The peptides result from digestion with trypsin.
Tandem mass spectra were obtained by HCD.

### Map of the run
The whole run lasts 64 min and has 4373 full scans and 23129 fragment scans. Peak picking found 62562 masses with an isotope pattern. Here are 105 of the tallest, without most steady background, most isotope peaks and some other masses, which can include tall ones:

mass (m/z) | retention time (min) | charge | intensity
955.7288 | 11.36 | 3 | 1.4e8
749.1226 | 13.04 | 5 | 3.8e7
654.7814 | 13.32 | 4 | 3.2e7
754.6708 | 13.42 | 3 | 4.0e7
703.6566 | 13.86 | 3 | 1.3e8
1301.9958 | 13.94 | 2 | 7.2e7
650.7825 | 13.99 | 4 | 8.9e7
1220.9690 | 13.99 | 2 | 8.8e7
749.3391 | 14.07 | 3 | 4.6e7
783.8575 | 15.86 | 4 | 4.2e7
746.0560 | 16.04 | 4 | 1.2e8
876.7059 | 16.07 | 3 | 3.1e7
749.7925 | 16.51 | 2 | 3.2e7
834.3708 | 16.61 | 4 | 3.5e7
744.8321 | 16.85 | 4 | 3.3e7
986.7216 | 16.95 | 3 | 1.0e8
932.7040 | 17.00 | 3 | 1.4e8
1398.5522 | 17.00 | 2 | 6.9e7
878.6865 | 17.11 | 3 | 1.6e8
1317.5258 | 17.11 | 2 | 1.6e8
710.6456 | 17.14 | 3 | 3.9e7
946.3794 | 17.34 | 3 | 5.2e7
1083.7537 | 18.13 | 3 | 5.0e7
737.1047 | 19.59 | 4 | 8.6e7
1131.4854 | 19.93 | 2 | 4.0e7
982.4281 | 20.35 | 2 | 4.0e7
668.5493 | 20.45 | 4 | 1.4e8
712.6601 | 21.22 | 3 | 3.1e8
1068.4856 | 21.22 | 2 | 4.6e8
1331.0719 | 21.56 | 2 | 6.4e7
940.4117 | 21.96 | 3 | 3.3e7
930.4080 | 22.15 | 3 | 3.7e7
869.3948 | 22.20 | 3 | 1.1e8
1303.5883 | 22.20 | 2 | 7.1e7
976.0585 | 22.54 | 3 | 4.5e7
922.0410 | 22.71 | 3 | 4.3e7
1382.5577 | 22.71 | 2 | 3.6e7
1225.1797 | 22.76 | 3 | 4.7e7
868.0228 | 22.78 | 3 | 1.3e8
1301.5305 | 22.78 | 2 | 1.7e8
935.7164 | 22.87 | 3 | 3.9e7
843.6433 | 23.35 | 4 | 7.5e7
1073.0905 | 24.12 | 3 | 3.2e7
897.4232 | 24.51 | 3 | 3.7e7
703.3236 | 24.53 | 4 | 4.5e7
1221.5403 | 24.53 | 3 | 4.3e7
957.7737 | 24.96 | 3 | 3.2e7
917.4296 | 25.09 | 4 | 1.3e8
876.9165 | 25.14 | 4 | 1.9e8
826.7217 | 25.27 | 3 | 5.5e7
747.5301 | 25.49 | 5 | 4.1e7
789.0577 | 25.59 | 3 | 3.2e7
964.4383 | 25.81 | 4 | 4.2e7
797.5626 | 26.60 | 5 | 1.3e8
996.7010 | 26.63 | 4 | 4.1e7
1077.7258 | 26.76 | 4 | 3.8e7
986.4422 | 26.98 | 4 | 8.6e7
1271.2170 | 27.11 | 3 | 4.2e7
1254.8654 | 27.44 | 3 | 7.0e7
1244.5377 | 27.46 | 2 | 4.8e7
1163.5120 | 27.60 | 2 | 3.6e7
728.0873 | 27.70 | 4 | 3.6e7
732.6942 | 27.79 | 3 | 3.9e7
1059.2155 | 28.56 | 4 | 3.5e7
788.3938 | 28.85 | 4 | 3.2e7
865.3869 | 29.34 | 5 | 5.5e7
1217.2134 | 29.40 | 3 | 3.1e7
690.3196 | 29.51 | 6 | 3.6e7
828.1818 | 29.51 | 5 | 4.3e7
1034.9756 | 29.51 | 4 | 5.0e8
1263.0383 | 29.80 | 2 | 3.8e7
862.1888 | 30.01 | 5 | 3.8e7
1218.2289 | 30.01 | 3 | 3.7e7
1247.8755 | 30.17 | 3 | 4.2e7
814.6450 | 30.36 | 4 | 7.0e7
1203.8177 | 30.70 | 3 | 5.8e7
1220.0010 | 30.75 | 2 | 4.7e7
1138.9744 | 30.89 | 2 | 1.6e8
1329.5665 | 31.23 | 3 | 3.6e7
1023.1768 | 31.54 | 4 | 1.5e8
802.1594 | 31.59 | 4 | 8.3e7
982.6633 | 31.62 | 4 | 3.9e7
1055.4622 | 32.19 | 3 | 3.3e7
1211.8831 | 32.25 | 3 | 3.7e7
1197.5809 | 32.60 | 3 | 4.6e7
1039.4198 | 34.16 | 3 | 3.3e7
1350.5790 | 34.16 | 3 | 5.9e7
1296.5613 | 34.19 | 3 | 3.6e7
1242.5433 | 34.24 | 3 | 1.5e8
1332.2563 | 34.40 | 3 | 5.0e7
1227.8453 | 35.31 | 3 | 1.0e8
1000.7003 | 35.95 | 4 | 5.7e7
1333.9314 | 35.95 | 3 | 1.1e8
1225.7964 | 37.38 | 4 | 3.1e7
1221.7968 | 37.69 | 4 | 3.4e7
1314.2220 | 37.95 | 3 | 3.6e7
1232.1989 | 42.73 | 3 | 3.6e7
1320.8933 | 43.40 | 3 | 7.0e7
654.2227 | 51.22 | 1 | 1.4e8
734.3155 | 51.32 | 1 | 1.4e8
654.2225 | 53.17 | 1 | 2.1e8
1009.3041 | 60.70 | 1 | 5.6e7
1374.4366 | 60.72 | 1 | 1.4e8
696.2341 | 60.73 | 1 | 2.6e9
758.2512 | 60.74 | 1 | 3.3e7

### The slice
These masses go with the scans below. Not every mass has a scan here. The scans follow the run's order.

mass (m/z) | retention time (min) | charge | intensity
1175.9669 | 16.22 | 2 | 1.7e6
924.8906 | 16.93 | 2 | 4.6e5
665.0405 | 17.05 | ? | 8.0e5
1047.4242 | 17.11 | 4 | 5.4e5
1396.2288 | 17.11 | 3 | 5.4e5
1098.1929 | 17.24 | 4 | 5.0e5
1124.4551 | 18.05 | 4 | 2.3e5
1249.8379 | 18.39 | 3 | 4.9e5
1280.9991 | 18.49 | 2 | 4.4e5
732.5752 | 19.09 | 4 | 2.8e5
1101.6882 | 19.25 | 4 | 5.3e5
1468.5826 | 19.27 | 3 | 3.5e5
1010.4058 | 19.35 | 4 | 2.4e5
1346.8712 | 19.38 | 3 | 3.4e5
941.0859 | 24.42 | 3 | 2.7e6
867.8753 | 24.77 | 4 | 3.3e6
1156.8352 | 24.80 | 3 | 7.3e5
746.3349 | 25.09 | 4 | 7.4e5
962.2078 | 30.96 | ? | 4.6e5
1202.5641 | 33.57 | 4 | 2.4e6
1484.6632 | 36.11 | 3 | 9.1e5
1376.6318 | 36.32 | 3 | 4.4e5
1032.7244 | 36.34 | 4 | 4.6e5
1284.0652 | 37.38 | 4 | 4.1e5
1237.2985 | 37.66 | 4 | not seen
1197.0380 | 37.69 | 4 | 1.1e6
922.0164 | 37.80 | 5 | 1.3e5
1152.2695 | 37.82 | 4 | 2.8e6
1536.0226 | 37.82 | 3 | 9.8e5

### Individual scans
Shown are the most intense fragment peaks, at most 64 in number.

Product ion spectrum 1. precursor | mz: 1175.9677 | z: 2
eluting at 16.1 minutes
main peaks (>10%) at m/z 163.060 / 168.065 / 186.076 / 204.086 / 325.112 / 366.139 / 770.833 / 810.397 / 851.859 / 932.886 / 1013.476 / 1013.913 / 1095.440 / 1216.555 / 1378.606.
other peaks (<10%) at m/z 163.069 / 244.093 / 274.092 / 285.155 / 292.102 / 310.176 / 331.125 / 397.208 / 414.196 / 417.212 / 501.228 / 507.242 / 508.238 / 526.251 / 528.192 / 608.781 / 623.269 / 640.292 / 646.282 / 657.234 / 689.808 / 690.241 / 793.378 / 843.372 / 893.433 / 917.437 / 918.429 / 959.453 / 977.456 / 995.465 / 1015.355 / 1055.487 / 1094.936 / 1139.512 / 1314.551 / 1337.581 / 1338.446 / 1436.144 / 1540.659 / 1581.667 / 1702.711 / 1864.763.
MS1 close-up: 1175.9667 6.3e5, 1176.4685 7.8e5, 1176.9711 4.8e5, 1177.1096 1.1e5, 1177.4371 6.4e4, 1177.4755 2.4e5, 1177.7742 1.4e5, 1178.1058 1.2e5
Assigned peaks: ox HexNAc-2H2O (168.065) | ox HexNAc-H2O (186.076) | ox HexNAc (204.086) | int(NE) (244.093) | b3 (285.155) | y2 (310.176) | int(NES) (331.125) | ox HexHexNAc (366.139) | y3 (397.208) | b4 (414.196) | b5 (501.228) | Y1++ (507.242) | y4-H2O (508.238) | y4 (526.251) | ox Hex2HexNAc (528.192) | Y2++ (608.781) | y5-NH3 (623.269) | y5 (640.292) | b6-H2O (646.282) | Y3++ (689.808) | Y4++ (770.833) | Y0 (810.397) | Y5++ (851.859) | Y1 (1013.476) | Y2 (1216.555) | Y3 (1378.606) | Y4 (1540.659) | Y5 (1702.711)
Matches:
- GINESYK with an N-glycan of about 1541 Da, composition not settled [0.90]

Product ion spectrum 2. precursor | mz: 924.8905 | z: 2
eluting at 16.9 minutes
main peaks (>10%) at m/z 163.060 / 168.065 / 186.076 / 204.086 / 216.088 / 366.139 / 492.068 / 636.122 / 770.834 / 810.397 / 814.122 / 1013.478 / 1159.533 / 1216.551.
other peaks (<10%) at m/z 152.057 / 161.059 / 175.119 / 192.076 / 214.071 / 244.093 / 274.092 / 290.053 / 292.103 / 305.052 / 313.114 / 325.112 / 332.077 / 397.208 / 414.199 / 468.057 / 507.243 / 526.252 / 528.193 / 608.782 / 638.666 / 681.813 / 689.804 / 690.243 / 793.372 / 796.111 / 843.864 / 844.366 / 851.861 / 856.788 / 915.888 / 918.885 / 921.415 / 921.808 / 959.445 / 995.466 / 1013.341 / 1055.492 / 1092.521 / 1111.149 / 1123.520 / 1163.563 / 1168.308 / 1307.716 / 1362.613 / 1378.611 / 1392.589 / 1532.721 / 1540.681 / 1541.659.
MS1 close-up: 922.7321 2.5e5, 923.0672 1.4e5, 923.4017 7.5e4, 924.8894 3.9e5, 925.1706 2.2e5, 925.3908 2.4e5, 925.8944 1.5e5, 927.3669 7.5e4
Assigned peaks: ox HexNAc-2H2O (168.065) | ox HexNAc-H2O (186.076) | ox HexNAc (204.086) | int(NE) (244.093) | ox HexHexNAc (366.139) | y3 (397.208) | b4 (414.199) | Y1++ (507.243) | y4 (526.252) | ox Hex2HexNAc (528.193) | Y2++ (608.782) | Y2+Fuc++ (681.813) | Y3++ (689.804) | Y4++ (770.834) | Y0 (810.397) | Y5++ (851.861) | Y1 (1013.478) | Y1+Fuc (1159.533) | Y2 (1216.551) | Y2+Fuc (1362.613) | Y3 (1378.611) | Y4 (1540.681)
Matches:
- GINESYK plus an N-glycan near 1038 Da; its composition is open [0.90]

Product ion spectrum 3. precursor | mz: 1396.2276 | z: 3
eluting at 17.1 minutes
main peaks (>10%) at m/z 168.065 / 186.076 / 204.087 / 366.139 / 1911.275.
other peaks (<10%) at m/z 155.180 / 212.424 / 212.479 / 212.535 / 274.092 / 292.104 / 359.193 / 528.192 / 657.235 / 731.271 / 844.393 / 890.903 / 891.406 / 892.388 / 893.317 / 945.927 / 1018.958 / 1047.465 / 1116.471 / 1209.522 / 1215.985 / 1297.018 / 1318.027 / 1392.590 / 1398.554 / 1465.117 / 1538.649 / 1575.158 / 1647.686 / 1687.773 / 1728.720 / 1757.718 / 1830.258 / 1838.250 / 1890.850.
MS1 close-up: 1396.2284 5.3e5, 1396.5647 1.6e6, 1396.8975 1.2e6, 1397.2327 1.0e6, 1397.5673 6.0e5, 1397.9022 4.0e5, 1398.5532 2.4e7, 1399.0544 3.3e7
Assigned peaks: ox HexNAc-2H2O (168.065) | ox HexNAc-H2O (186.076) | ox HexNAc (204.087) | y3 (359.193) | ox HexHexNAc (366.139) | ox Hex2HexNAc (528.192) | Y0++ (844.393) | y8 (892.388) | Y1++ (945.927) | Y1+Fuc++ (1018.958) | Y2++ (1047.465) | y10 (1116.471) | Y4++ (1209.522) | Y0 (1687.773) | Y1 (1890.850)
Matches:
- NASVSISHNSC[Carbamidomethyl]TAPDK carrying about 2499 Da of N-glycan of unsettled composition [0.90]

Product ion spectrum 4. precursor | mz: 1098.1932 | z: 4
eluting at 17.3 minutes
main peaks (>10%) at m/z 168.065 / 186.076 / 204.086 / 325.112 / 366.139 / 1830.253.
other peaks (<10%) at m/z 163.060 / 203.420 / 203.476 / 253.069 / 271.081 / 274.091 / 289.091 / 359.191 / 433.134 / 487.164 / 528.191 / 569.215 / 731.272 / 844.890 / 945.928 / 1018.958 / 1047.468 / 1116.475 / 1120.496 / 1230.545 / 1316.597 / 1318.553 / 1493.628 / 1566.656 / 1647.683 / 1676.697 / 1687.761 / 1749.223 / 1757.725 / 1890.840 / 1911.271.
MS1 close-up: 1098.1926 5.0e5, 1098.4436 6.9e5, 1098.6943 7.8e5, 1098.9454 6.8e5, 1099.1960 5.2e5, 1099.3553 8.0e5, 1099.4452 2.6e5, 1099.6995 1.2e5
Assigned peaks: ox HexNAc-2H2O (168.065) | ox HexNAc-H2O (186.076) | ox HexNAc (204.086) | y3 (359.191) | ox HexHexNAc (366.139) | ox Hex2HexNAc (528.191) | Y1++ (945.928) | Y1+Fuc++ (1018.958) | Y2++ (1047.468) | y10 (1116.475) | Y2+Fuc++ (1120.496) | y12 (1316.597) | Y0 (1687.761) | Y1 (1890.840)
Matches:
- NASVSISHNSC[Carbamidomethyl]TAPDK and an N-glycan of composition HexNAc7Hex7Fuc1 (+2701.983 Da), position not fixed by the fragments [0.90]

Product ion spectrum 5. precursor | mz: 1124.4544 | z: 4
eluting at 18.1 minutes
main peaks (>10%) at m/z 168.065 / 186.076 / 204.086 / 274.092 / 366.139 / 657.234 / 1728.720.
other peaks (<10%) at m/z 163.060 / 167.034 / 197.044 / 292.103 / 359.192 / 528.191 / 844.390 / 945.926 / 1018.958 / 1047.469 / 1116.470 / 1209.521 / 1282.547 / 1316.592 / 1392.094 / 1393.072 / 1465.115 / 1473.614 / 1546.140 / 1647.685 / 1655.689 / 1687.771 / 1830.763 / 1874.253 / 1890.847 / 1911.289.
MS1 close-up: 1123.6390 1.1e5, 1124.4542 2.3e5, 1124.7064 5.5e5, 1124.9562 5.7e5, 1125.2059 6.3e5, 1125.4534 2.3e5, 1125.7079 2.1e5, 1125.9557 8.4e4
Assigned peaks: ox HexNAc-2H2O (168.065) | ox HexNAc-H2O (186.076) | ox HexNAc (204.086) | y3 (359.192) | ox HexHexNAc (366.139) | ox Hex2HexNAc (528.191) | Y0++ (844.390) | Y1++ (945.926) | Y1+Fuc++ (1018.958) | Y2++ (1047.469) | y10 (1116.470) | Y4++ (1209.521) | y12 (1316.592) | Y0 (1687.771) | Y1 (1890.847)
Matches:
- NASVSISHNSC[Carbamidomethyl]TAPDK plus an N-glycan near 2807 Da; its composition is open [0.90]

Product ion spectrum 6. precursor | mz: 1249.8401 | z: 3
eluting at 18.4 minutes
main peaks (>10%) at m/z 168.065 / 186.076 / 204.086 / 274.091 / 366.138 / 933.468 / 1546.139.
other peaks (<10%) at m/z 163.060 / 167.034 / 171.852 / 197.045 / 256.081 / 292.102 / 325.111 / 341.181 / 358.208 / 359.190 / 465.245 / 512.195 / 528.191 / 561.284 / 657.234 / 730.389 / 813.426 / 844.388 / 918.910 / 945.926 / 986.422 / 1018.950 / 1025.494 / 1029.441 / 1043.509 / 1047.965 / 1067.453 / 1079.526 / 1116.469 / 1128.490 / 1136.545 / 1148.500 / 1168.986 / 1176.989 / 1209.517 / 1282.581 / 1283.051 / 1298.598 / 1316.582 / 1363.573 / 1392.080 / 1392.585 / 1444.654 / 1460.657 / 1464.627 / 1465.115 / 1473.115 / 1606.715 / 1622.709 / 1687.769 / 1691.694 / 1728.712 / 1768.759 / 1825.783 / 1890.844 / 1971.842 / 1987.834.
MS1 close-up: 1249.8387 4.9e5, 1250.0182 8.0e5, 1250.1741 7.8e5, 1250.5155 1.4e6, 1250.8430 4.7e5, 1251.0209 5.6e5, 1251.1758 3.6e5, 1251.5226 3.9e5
Assigned peaks: ox HexNAc-2H2O (168.065) | ox HexNAc-H2O (186.076) | ox HexNAc (204.086) | ox NeuAc-H2O (274.091) | ox NeuAc (292.102) | y3-H2O (341.181) | y3 (359.190) | ox HexHexNAc (366.138) | ox HexHexNAcFuc (512.195) | ox Hex2HexNAc (528.191) | ox HexHexNAcNeuAc (657.234) | Y0++ (844.388) | Y1++ (945.926) | Y1+Fuc++ (1018.950) | y9 (1029.441) | y10 (1116.469) | Y3++ (1128.490) | Y4++ (1209.517) | y12-H2O (1298.598) | y12 (1316.582) | Y0 (1687.769) | Y1 (1890.844)
Matches:
- NASVSISHNSC[Carbamidomethyl]TAPDK and an N-glycan of composition HexNAc4Hex5Fuc1NeuAc1 (+2059.735 Da), position not fixed by the fragments [0.90]

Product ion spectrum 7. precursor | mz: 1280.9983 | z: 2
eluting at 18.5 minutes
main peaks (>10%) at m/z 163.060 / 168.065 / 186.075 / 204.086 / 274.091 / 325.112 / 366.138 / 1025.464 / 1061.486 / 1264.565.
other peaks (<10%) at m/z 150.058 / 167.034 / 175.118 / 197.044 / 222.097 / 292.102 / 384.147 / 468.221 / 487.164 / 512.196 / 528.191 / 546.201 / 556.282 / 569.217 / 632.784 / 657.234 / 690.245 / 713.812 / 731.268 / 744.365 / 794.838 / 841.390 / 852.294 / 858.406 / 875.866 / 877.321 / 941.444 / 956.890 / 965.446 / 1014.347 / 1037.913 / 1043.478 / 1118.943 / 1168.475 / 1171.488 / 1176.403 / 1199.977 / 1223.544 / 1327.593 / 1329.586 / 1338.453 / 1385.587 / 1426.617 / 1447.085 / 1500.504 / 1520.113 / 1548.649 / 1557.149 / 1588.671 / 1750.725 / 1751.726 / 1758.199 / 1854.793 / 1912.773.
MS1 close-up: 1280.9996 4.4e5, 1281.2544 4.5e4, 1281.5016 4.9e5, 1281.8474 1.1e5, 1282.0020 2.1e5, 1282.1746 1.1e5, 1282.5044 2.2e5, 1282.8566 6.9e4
Assigned peaks: ox HexNAc-2H2O (168.065) | y1 (175.118) | ox HexNAc-H2O (186.075) | ox HexNAc (204.086) | ox HexHexNAc (366.138) | y3-NH3 (468.221) | ox Hex2HexNAc (528.191) | y4 (556.282) | Y2++ (632.784) | Y3++ (713.812) | y6 (744.365) | Y4++ (794.838) | Y0 (858.406) | Y5++ (875.866) | Y1 (1061.486) | Y2 (1264.565) | Y3 (1426.617) | Y4 (1588.671) | Y5 (1750.725) | Y5 M+1 (1751.726)
Matches:
- NSTAYFR plus an N-glycan near 1703 Da; its composition is open [0.90]

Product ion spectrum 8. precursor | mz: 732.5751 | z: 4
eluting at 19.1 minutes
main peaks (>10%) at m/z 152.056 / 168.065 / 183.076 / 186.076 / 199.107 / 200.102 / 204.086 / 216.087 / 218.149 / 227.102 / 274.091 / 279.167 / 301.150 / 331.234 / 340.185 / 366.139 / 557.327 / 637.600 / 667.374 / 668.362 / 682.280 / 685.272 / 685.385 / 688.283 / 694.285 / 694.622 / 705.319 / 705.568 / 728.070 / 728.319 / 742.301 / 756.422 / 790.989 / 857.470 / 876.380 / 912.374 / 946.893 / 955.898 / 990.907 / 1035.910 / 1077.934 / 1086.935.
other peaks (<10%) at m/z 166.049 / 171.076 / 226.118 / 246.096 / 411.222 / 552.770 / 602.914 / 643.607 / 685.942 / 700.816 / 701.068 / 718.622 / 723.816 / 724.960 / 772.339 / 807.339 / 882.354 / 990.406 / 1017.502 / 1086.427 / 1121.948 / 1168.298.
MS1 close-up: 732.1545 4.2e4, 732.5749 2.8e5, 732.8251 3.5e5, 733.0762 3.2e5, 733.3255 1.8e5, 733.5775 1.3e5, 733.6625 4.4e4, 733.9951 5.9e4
Assigned peaks: b2-NH3 (183.076) | int(TP) (199.107) | b2 (200.102) | y2 (218.149) | int(QP) (226.118) | int(PE) (227.102) | y5++ (279.167) | b3 (301.150) | y3 (331.234) | int(PEL) (340.185) | int(PELA) (411.222) | y10++ (552.770) | y5 (557.327) | b17+++ (637.600) | y6-H2O (667.374) | y6-NH3 (668.362) | y6 (685.385) | b13-H2O++ (723.816) | prec-H2O++++ (728.070) | prec-NH3++++ (728.319) | y7 (756.422) | b21+++ (790.989) | y8 (857.470) | y23+++ (876.380) | b16++ (912.374) | b17-H2O++ (946.893) | b17++ (955.898) | y9 (1017.502) | b18++ (1035.910) | b19++ (1086.427) | b19++ M+1 (1086.935) | b20++ (1121.948)
Matches:
- AQTPENKPGHM[Oxidation]EQDEDSC[Carbamidomethyl]TAQPELAK [0.90]

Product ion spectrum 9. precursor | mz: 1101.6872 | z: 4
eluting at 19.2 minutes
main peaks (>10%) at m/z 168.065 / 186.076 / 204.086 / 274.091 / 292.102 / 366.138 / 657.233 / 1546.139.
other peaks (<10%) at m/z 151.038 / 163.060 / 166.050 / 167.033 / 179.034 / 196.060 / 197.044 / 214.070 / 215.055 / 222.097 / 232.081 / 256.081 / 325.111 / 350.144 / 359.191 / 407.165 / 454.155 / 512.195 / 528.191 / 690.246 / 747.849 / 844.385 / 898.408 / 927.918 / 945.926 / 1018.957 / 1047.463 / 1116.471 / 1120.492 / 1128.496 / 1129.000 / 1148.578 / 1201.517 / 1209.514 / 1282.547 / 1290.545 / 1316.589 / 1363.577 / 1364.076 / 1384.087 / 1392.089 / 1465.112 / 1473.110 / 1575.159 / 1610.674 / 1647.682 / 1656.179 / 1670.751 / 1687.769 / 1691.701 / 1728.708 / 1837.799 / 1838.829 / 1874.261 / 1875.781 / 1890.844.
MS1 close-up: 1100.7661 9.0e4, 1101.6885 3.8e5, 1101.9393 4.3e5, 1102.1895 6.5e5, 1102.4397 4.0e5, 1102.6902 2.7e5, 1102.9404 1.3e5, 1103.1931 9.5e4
Assigned peaks: ox HexNAc-2H2O (168.065) | ox HexNAc-H2O (186.076) | ox HexNAc (204.086) | ox NeuAc-H2O (274.091) | ox NeuAc (292.102) | y3 (359.191) | ox HexHexNAc (366.138) | ox HexHexNAcFuc (512.195) | ox Hex2HexNAc (528.191) | ox HexHexNAcNeuAc (657.233) | Y0++ (844.385) | Y1++ (945.926) | Y1+Fuc++ (1018.957) | Y2++ (1047.463) | y10 (1116.471) | Y2+Fuc++ (1120.492) | Y3++ (1128.496) | Y3++ M+1 (1129.000) | Y4++ (1209.514) | Y5++ (1290.545) | y12 (1316.589) | Y0 (1687.769) | Y1 (1890.844)
Matches:
- NASVSISHNSC[Carbamidomethyl]TAPDK with an N-glycan of composition HexNAc5Hex6Fuc1NeuAc2 (+2715.963 Da); the site is not settled [0.90]

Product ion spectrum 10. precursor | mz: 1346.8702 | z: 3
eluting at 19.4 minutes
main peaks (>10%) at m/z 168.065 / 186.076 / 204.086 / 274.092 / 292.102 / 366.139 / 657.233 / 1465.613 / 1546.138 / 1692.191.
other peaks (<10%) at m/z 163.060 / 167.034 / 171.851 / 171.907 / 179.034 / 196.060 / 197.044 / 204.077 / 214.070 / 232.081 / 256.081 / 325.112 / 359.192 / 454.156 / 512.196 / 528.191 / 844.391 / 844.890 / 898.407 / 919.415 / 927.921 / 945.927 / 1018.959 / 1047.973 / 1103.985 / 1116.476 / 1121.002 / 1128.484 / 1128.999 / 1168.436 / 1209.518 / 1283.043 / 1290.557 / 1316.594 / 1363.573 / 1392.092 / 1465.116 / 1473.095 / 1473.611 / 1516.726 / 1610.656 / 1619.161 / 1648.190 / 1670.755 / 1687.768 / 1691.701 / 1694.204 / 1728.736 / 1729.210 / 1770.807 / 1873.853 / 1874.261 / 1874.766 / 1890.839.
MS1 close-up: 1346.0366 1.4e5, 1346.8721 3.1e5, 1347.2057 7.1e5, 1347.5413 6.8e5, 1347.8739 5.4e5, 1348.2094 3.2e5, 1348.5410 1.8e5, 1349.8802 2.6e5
Assigned peaks: ox HexNAc-2H2O (168.065) | ox HexNAc-H2O (186.076) | ox HexNAc (204.086) | ox NeuAc-H2O (274.092) | ox NeuAc (292.102) | y3 (359.192) | ox HexHexNAc (366.139) | ox HexHexNAcFuc (512.196) | ox Hex2HexNAc (528.191) | ox HexHexNAcNeuAc (657.233) | Y0++ (844.391) | Y0++ M+1 (844.890) | Y1++ (945.927) | Y1+Fuc++ (1018.959) | y10 (1116.476) | Y3++ (1128.484) | Y4++ (1209.518) | Y5++ (1290.557) | y12 (1316.594) | Y0 (1687.768) | Y1 (1890.839)
Matches:
- NASVSISHNSC[Carbamidomethyl]TAPDK + an N-glycan of composition HexNAc4Hex5Fuc1NeuAc2 (+2350.830 Da) (site open) [0.90]

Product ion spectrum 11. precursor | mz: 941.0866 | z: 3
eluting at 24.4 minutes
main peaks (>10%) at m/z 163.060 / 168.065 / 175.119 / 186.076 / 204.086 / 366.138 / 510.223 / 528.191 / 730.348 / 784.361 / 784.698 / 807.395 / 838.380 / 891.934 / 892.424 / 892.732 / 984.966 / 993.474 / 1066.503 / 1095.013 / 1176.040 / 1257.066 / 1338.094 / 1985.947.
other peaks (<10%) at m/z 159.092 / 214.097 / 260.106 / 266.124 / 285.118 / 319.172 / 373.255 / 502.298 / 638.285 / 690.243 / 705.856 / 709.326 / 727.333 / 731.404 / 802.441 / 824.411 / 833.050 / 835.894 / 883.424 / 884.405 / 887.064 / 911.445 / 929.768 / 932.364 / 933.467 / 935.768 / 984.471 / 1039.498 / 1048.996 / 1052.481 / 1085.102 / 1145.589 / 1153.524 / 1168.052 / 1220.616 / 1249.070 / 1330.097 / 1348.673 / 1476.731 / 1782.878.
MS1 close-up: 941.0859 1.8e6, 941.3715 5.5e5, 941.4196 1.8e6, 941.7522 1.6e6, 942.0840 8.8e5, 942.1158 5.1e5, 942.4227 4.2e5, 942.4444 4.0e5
Assigned peaks: imm. W (159.092) | ox HexNAc-2H2O (168.065) | y1 (175.119) | ox HexNAc-H2O (186.076) | ox HexNAc (204.086) | int(HQ) (266.124) | ox HexHexNAc (366.138) | y3 (373.255) | y4 (502.298) | b3 (510.223) | ox Hex2HexNAc (528.191) | b4 (638.285) | y12++ (705.856) | Y2+++ (730.348) | y6 (731.404) | Y3+++ (784.361) | Y3+++ M+1 (784.698) | y7 (802.441) | Y4+++ (838.380) | Y0++ (891.934) | Y1++ (993.474) | Y1+Fuc++ (1066.503) | Y2++ (1095.013) | y10 (1145.589) | b9 (1153.524) | Y2+Fuc++ (1168.052) | Y3++ (1176.040) | Y4++ (1257.066) | Y5++ (1338.094) | Y0 (1782.878) | Y1 (1985.947)
Matches:
- WWHQQTN[Glycan:HexNAc2Hex3Fuc1]ATQEVVR [0.90]

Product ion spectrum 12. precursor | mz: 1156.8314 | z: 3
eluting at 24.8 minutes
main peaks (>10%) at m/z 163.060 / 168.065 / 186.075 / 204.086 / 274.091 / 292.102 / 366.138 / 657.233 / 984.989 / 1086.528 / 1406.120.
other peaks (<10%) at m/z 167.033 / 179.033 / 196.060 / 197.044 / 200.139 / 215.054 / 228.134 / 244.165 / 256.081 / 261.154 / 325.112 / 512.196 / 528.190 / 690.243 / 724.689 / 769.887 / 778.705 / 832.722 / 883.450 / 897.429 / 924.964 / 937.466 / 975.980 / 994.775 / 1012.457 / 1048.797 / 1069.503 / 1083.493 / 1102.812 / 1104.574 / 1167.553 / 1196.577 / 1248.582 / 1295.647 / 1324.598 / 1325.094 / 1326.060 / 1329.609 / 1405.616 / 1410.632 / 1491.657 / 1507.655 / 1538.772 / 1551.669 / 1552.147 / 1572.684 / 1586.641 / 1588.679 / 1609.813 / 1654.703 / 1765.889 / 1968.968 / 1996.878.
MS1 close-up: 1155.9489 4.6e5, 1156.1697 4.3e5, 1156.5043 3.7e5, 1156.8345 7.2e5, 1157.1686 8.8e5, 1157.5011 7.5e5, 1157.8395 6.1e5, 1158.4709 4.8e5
Assigned peaks: ox HexNAc-2H2O (168.065) | ox HexNAc-H2O (186.075) | a2 (200.139) | ox HexNAc (204.086) | b2 (228.134) | y2 (261.154) | ox HexHexNAc (366.138) | ox Hex2HexNAc (528.190) | Y2+++ (724.689) | y15++ (769.887) | Y3+++ (778.705) | Y4+++ (832.722) | Y0++ (883.450) | y8 (897.429) | Y1++ (984.989) | y9 (1012.457) | y10 (1083.493) | Y2++ (1086.528) | Y3++ (1167.553) | y11 (1196.577) | Y4++ (1248.582) | y12 (1295.647) | Y5++ (1329.609) | y15 (1538.772) | Y0 (1765.889) | Y1 (1968.968)
Matches:
- NISGVVLADHSGAFHNK plus an N-glycan near 1703 Da; its composition is open [0.90]

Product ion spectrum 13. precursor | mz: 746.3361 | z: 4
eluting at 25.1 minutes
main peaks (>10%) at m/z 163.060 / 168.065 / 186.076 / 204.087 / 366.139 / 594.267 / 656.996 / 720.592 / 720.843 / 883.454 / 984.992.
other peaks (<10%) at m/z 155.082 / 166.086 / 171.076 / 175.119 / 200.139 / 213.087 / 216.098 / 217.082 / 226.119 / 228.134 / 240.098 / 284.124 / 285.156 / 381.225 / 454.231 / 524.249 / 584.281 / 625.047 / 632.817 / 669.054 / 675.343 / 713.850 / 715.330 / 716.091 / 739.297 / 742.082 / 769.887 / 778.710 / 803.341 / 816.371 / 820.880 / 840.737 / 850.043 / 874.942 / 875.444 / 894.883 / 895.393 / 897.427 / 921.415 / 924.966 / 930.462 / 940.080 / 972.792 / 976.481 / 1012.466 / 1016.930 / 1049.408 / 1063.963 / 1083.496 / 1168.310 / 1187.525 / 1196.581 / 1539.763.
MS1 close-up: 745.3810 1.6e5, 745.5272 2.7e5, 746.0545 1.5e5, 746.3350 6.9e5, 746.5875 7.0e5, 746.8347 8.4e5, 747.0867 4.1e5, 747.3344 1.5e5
Assigned peaks: ox HexNAc-2H2O (168.065) | ox HexNAc-H2O (186.076) | a2 (200.139) | ox HexNAc (204.087) | int(SGA) (216.098) | b2 (228.134) | ox HexHexNAc (366.139) | b5-NH3 (454.231) | Y3++++ (584.281) | Y1+++ (656.996) | y15++ (769.887) | Y3+++ (778.710) | Y0++ (883.454) | y8 (897.427) | Y1++ (984.992) | y9 (1012.466) | y10 (1083.496) | y11 (1196.581)
Matches:
- N[Glycan:HexNAc2Hex5]ISGVVLADHSGAFHNK [0.90]

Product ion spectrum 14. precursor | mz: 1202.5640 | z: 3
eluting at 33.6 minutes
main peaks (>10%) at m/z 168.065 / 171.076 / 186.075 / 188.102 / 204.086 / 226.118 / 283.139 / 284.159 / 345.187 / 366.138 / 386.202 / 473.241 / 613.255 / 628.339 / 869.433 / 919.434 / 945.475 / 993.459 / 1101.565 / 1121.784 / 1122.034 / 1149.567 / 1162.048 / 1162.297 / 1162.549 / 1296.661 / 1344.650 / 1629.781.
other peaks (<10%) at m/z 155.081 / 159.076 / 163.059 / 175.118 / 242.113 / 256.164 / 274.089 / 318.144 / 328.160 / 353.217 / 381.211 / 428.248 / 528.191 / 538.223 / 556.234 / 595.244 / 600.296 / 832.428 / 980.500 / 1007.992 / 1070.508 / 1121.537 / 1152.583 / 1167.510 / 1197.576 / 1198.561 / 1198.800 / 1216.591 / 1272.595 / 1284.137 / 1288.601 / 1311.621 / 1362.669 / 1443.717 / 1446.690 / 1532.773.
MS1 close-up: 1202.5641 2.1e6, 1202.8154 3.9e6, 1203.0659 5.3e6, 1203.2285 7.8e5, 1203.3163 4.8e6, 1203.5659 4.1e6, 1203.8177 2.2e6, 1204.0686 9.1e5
Assigned peaks: no ion series assigned
Matches: unidentified

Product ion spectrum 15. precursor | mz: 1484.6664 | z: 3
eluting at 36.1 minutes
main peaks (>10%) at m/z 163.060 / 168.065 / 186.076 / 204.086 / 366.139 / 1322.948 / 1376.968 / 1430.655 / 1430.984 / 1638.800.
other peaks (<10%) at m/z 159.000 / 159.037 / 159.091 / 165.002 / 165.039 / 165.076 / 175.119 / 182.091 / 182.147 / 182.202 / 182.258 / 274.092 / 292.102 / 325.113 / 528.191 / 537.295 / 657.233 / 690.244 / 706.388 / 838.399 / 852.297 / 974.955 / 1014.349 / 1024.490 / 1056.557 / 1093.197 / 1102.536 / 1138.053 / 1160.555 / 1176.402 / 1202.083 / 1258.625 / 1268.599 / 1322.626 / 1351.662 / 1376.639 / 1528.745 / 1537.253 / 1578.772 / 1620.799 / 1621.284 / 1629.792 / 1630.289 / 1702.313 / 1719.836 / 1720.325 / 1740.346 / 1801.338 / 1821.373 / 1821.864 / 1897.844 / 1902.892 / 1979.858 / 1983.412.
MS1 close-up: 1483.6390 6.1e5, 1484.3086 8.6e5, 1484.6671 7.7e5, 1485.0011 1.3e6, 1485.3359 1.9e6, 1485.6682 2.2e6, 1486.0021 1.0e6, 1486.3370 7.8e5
Assigned peaks: imm. W (159.091) | ox HexNAc-2H2O (168.065) | y1 (175.119) | ox HexNAc-H2O (186.076) | ox HexNAc (204.086) | ox HexHexNAc (366.139) | ox Hex2HexNAc (528.191) | y9++ (537.295) | y6 (706.388) | y15++ (838.399) | y17++ (974.955) | y18++ (1024.490) | y9-NH3 (1056.557) | y20++ (1102.536) | y21++ (1138.053) | Y2+++ (1160.555) | y22++ (1202.083) | y23++ (1258.625) | Y4+++ (1268.599) | y24++ (1351.662) | Y0++ (1537.253) | Y1++ (1638.800) | Y2++ (1740.346) | Y3++ (1821.373) | Y3++ M+1 (1821.864) | Y5++ (1983.412)
Matches:
- VNGTWLQAGVVSWGEGC[Carbamidomethyl]AQPNRPGIYTR, glycosylated (about 1378 Da of glycan, composition uncertain) [0.90]

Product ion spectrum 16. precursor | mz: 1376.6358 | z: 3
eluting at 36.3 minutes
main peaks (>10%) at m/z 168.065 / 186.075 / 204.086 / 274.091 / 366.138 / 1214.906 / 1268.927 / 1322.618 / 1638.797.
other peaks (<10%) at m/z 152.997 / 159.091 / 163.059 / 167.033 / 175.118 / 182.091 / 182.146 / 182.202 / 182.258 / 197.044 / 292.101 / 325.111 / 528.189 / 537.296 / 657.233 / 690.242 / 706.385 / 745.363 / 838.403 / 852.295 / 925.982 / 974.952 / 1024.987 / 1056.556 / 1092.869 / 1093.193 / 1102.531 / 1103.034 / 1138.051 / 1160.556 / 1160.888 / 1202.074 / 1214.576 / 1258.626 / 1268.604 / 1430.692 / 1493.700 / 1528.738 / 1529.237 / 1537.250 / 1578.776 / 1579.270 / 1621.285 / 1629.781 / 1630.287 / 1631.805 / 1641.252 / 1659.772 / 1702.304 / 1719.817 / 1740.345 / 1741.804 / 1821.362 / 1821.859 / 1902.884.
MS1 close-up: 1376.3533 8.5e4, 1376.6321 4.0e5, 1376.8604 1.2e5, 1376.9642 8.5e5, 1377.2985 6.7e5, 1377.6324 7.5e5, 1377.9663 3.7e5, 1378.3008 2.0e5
Assigned peaks: imm. W (159.091) | ox HexNAc-2H2O (168.065) | y1 (175.118) | ox HexNAc-H2O (186.075) | ox HexNAc (204.086) | ox HexHexNAc (366.138) | ox Hex2HexNAc (528.189) | y9++ (537.296) | y6 (706.385) | y13++ (745.363) | y15++ (838.403) | y17++ (974.952) | y9-NH3 (1056.556) | Y1+++ (1092.869) | y20++ (1102.531) | y20++ M+1 (1103.034) | y21++ (1138.051) | Y2+++ (1160.556) | Y2+++ M+1 (1160.888) | y22++ (1202.074) | Y3+++ (1214.576) | Y3+++ M+1 (1214.906) | y23++ (1258.626) | Y4+++ (1268.604) | Y5+++ (1322.618) | y26++ (1430.692) | Y0++ (1537.250) | Y1++ (1638.797) | Y2++ (1740.345) | Y3++ (1821.362) | Y3++ M+1 (1821.859)
Matches:
- VNGTWLQAGVVSWGEGC[Carbamidomethyl]AQPNRPGIYTR with an N-glycan of about 1054 Da, composition not settled [0.90]

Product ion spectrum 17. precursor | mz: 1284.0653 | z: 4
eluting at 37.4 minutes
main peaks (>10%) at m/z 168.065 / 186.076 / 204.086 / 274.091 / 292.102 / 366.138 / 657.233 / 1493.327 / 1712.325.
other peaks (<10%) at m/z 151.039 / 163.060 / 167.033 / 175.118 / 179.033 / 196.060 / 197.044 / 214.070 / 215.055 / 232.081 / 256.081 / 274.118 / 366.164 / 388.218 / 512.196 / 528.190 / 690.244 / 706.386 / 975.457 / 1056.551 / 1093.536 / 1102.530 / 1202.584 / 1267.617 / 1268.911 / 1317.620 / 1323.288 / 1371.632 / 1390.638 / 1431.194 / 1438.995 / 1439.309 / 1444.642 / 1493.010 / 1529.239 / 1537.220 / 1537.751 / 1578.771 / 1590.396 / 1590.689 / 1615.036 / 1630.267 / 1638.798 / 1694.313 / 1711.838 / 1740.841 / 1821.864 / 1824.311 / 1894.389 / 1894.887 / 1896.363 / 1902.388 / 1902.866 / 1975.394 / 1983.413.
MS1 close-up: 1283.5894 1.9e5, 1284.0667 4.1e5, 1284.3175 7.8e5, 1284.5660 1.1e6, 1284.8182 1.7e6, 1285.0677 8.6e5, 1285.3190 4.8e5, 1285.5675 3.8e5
Assigned peaks: no ion series assigned
Matches: unassigned

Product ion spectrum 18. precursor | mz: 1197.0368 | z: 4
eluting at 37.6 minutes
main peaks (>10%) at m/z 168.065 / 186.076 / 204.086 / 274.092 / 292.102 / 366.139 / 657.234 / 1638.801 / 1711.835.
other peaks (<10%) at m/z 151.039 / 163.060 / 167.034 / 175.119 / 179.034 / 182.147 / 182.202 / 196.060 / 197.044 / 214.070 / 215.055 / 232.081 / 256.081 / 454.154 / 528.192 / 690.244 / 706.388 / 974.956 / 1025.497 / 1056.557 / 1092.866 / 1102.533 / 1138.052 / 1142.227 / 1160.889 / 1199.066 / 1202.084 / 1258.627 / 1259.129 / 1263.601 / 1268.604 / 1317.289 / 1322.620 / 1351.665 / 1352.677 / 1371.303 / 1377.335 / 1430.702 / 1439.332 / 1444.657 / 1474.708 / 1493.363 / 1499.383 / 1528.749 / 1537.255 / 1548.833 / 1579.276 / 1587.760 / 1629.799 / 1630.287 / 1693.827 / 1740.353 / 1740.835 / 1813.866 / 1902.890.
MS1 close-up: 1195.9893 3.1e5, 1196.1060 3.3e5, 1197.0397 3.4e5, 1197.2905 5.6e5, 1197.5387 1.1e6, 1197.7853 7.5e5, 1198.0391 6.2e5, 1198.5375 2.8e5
Assigned peaks: ox HexNAc-2H2O (168.065) | y1 (175.119) | ox HexNAc-H2O (186.076) | ox HexNAc (204.086) | ox HexHexNAc (366.139) | ox Hex2HexNAc (528.192) | y6 (706.388) | y17++ (974.956) | y9-NH3 (1056.557) | Y1+++ (1092.866) | y20++ (1102.533) | y21++ (1138.052) | y22++ (1202.084) | y23++ (1258.627) | y23++ M+1 (1259.129) | Y4+++ (1268.604) | Y5+++ (1322.620) | y24++ (1351.665) | y26++ (1430.702) | Y0++ (1537.255) | Y1++ (1638.801) | Y1+Fuc++ (1711.835)
Matches:
- VNGTWLQAGVVSWGEGC[Carbamidomethyl]AQPNRPGIYTR with an N-glycan of about 1712 Da, composition not settled [0.90]

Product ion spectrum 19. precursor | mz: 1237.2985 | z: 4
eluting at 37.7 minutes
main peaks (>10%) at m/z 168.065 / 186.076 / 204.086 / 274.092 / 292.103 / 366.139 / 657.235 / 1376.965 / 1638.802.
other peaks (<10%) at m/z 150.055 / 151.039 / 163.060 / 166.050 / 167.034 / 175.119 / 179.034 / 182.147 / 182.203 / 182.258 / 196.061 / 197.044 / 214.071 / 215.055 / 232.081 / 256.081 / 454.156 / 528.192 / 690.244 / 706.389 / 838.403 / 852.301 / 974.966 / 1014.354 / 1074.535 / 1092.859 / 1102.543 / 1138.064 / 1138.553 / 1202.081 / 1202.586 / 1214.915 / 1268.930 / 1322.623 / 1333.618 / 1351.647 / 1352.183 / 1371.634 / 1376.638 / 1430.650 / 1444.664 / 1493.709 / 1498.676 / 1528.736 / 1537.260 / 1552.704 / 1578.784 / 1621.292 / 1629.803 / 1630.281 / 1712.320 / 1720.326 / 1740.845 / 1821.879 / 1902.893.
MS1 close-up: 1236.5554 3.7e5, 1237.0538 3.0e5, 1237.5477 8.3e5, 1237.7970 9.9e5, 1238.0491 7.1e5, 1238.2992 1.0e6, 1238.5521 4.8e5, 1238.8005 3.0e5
Assigned peaks: ox HexNAc-2H2O (168.065) | y1 (175.119) | ox HexNAc-H2O (186.076) | ox HexNAc (204.086) | ox NeuAc-H2O (274.092) | ox NeuAc (292.103) | ox HexHexNAc (366.139) | ox Hex2HexNAc (528.192) | ox HexHexNAcNeuAc (657.235) | y6 (706.389) | y15++ (838.403) | y17++ (974.966) | Y1+++ (1092.859) | y20++ (1102.543) | y21++ (1138.064) | y22++ (1202.081) | y22++ M+1 (1202.586) | Y5+++ (1322.623) | y24++ (1351.647) | Y0++ (1537.260) | Y1++ (1638.802)
Matches:
- VN[Glycan:HexNAc3Hex6NeuAc1]GTWLQAGVVSWGEGC[Carbamidomethyl]AQPNRPGIYTR [0.90]

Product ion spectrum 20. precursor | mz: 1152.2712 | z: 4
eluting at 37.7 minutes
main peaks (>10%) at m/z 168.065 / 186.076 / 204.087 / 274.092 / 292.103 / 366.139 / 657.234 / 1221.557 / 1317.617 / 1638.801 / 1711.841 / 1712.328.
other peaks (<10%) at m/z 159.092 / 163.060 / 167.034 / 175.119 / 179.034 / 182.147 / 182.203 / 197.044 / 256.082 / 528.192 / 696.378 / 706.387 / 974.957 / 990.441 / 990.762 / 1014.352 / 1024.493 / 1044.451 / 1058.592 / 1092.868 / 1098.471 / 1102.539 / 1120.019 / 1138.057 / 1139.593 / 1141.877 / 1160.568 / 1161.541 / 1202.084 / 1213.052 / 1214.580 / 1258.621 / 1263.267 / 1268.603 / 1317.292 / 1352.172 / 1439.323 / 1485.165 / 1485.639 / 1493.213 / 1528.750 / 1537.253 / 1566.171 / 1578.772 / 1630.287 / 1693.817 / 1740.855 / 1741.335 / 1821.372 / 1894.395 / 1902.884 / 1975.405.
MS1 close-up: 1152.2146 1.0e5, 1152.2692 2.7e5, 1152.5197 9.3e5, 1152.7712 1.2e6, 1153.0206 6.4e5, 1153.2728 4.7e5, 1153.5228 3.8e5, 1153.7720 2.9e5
Assigned peaks: imm. W (159.092) | ox HexNAc-2H2O (168.065) | y1 (175.119) | ox HexNAc-H2O (186.076) | ox HexNAc (204.087) | ox NeuAc-H2O (274.092) | ox NeuAc (292.103) | ox HexHexNAc (366.139) | ox Hex2HexNAc (528.192) | ox HexHexNAcNeuAc (657.234) | y6 (706.387) | y17++ (974.957) | y18++ (1024.493) | Y1+++ (1092.868) | y20++ (1102.539) | y21++ (1138.057) | Y2+++ (1160.568) | y22++ (1202.084) | Y3+++ (1214.580) | y23++ (1258.621) | Y4+++ (1268.603) | Y0++ (1537.253) | Y1++ (1638.801) | Y3++ (1821.372)
Matches:
- VN[Glycan:HexNAc3Hex3Fuc1NeuAc1]GTWLQAGVVSWGEGC[Carbamidomethyl]AQPNRPGIYTR [0.90]

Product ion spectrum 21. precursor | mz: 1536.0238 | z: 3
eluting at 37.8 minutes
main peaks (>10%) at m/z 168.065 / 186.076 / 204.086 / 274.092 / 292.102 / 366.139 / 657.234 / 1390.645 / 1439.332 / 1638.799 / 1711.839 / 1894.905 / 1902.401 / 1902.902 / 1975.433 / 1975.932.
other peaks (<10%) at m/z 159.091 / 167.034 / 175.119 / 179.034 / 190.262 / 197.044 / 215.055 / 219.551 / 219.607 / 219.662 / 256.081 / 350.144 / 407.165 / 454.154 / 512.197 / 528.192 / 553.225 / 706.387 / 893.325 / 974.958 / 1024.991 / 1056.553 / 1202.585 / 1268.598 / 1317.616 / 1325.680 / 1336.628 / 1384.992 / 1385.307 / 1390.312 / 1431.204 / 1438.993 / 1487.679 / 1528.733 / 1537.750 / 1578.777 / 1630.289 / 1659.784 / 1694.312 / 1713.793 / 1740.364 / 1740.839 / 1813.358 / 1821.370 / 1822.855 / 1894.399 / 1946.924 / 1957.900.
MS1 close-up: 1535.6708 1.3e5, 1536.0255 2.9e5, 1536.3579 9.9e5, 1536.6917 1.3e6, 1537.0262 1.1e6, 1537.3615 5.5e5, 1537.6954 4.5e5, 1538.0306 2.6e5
Assigned peaks: no ion series assigned
Matches: no peptide assigned

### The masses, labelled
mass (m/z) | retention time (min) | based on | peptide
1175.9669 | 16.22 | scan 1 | GINESYK carrying about 1541 Da of N-glycan of unsettled composition
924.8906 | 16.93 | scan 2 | GINESYK, glycosylated (about 1038 Da of glycan, composition uncertain)
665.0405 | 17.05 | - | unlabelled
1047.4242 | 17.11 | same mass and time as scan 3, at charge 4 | NASVSISHNSC[Carbamidomethyl]TAPDK, glycosylated (about 2499 Da of glycan, composition uncertain)
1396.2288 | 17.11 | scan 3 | NASVSISHNSC[Carbamidomethyl]TAPDK plus an N-glycan near 2499 Da; its composition is open
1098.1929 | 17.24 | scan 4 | NASVSISHNSC[Carbamidomethyl]TAPDK, carrying an N-glycan of composition HexNAc7Hex7Fuc1 (+2701.983 Da) at an undetermined site
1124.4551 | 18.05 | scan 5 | NASVSISHNSC[Carbamidomethyl]TAPDK with an N-glycan of about 2807 Da, composition not settled
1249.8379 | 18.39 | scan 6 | NASVSISHNSC[Carbamidomethyl]TAPDK with an N-glycan of composition HexNAc4Hex5Fuc1NeuAc1 (+2059.735 Da); the site is not settled
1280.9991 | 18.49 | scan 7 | NSTAYFR plus an N-glycan near 1703 Da; its composition is open
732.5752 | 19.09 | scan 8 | AQTPENKPGHM[Oxidation]EQDEDSC[Carbamidomethyl]TAQPELAK
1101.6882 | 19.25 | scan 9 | NASVSISHNSC[Carbamidomethyl]TAPDK + an N-glycan of composition HexNAc5Hex6Fuc1NeuAc2 (+2715.963 Da) (site open)
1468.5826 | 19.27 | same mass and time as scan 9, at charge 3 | NASVSISHNSC[Carbamidomethyl]TAPDK, carrying an N-glycan of composition HexNAc5Hex6Fuc1NeuAc2 (+2715.963 Da) at an undetermined site
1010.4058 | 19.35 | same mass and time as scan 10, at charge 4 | NASVSISHNSC[Carbamidomethyl]TAPDK with an N-glycan of composition HexNAc4Hex5Fuc1NeuAc2 (+2350.830 Da) (unlocalised)
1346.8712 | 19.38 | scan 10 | NASVSISHNSC[Carbamidomethyl]TAPDK plus an N-glycan of composition HexNAc4Hex5Fuc1NeuAc2 (+2350.830 Da), site not determined
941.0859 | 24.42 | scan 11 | WWHQQTN[Glycan:HexNAc2Hex3Fuc1]ATQEVVR
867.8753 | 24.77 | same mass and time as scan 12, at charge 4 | NISGVVLADHSGAFHNK plus an N-glycan near 1703 Da; its composition is open
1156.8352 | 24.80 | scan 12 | NISGVVLADHSGAFHNK plus an N-glycan near 1703 Da; its composition is open
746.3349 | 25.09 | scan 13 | N[Glycan:HexNAc2Hex5]ISGVVLADHSGAFHNK
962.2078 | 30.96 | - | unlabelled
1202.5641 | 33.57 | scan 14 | unlabelled
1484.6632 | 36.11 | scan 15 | VNGTWLQAGVVSWGEGC[Carbamidomethyl]AQPNRPGIYTR plus an N-glycan near 1378 Da; its composition is open
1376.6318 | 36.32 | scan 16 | VNGTWLQAGVVSWGEGC[Carbamidomethyl]AQPNRPGIYTR carrying about 1054 Da of N-glycan of unsettled composition
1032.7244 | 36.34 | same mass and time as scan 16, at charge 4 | VNGTWLQAGVVSWGEGC[Carbamidomethyl]AQPNRPGIYTR carrying about 1054 Da of N-glycan of unsettled composition
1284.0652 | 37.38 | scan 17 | unlabelled
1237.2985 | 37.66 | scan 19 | VN[Glycan:HexNAc3Hex6NeuAc1]GTWLQAGVVSWGEGC[Carbamidomethyl]AQPNRPGIYTR
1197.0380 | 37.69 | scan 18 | VNGTWLQAGVVSWGEGC[Carbamidomethyl]AQPNRPGIYTR with an N-glycan of about 1712 Da, composition not settled
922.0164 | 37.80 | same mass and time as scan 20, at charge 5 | VN[Glycan:HexNAc3Hex3Fuc1NeuAc1]GTWLQAGVVSWGEGC[Carbamidomethyl]AQPNRPGIYTR
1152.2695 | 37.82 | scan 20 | VN[Glycan:HexNAc3Hex3Fuc1NeuAc1]GTWLQAGVVSWGEGC[Carbamidomethyl]AQPNRPGIYTR
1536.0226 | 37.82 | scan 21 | unlabelled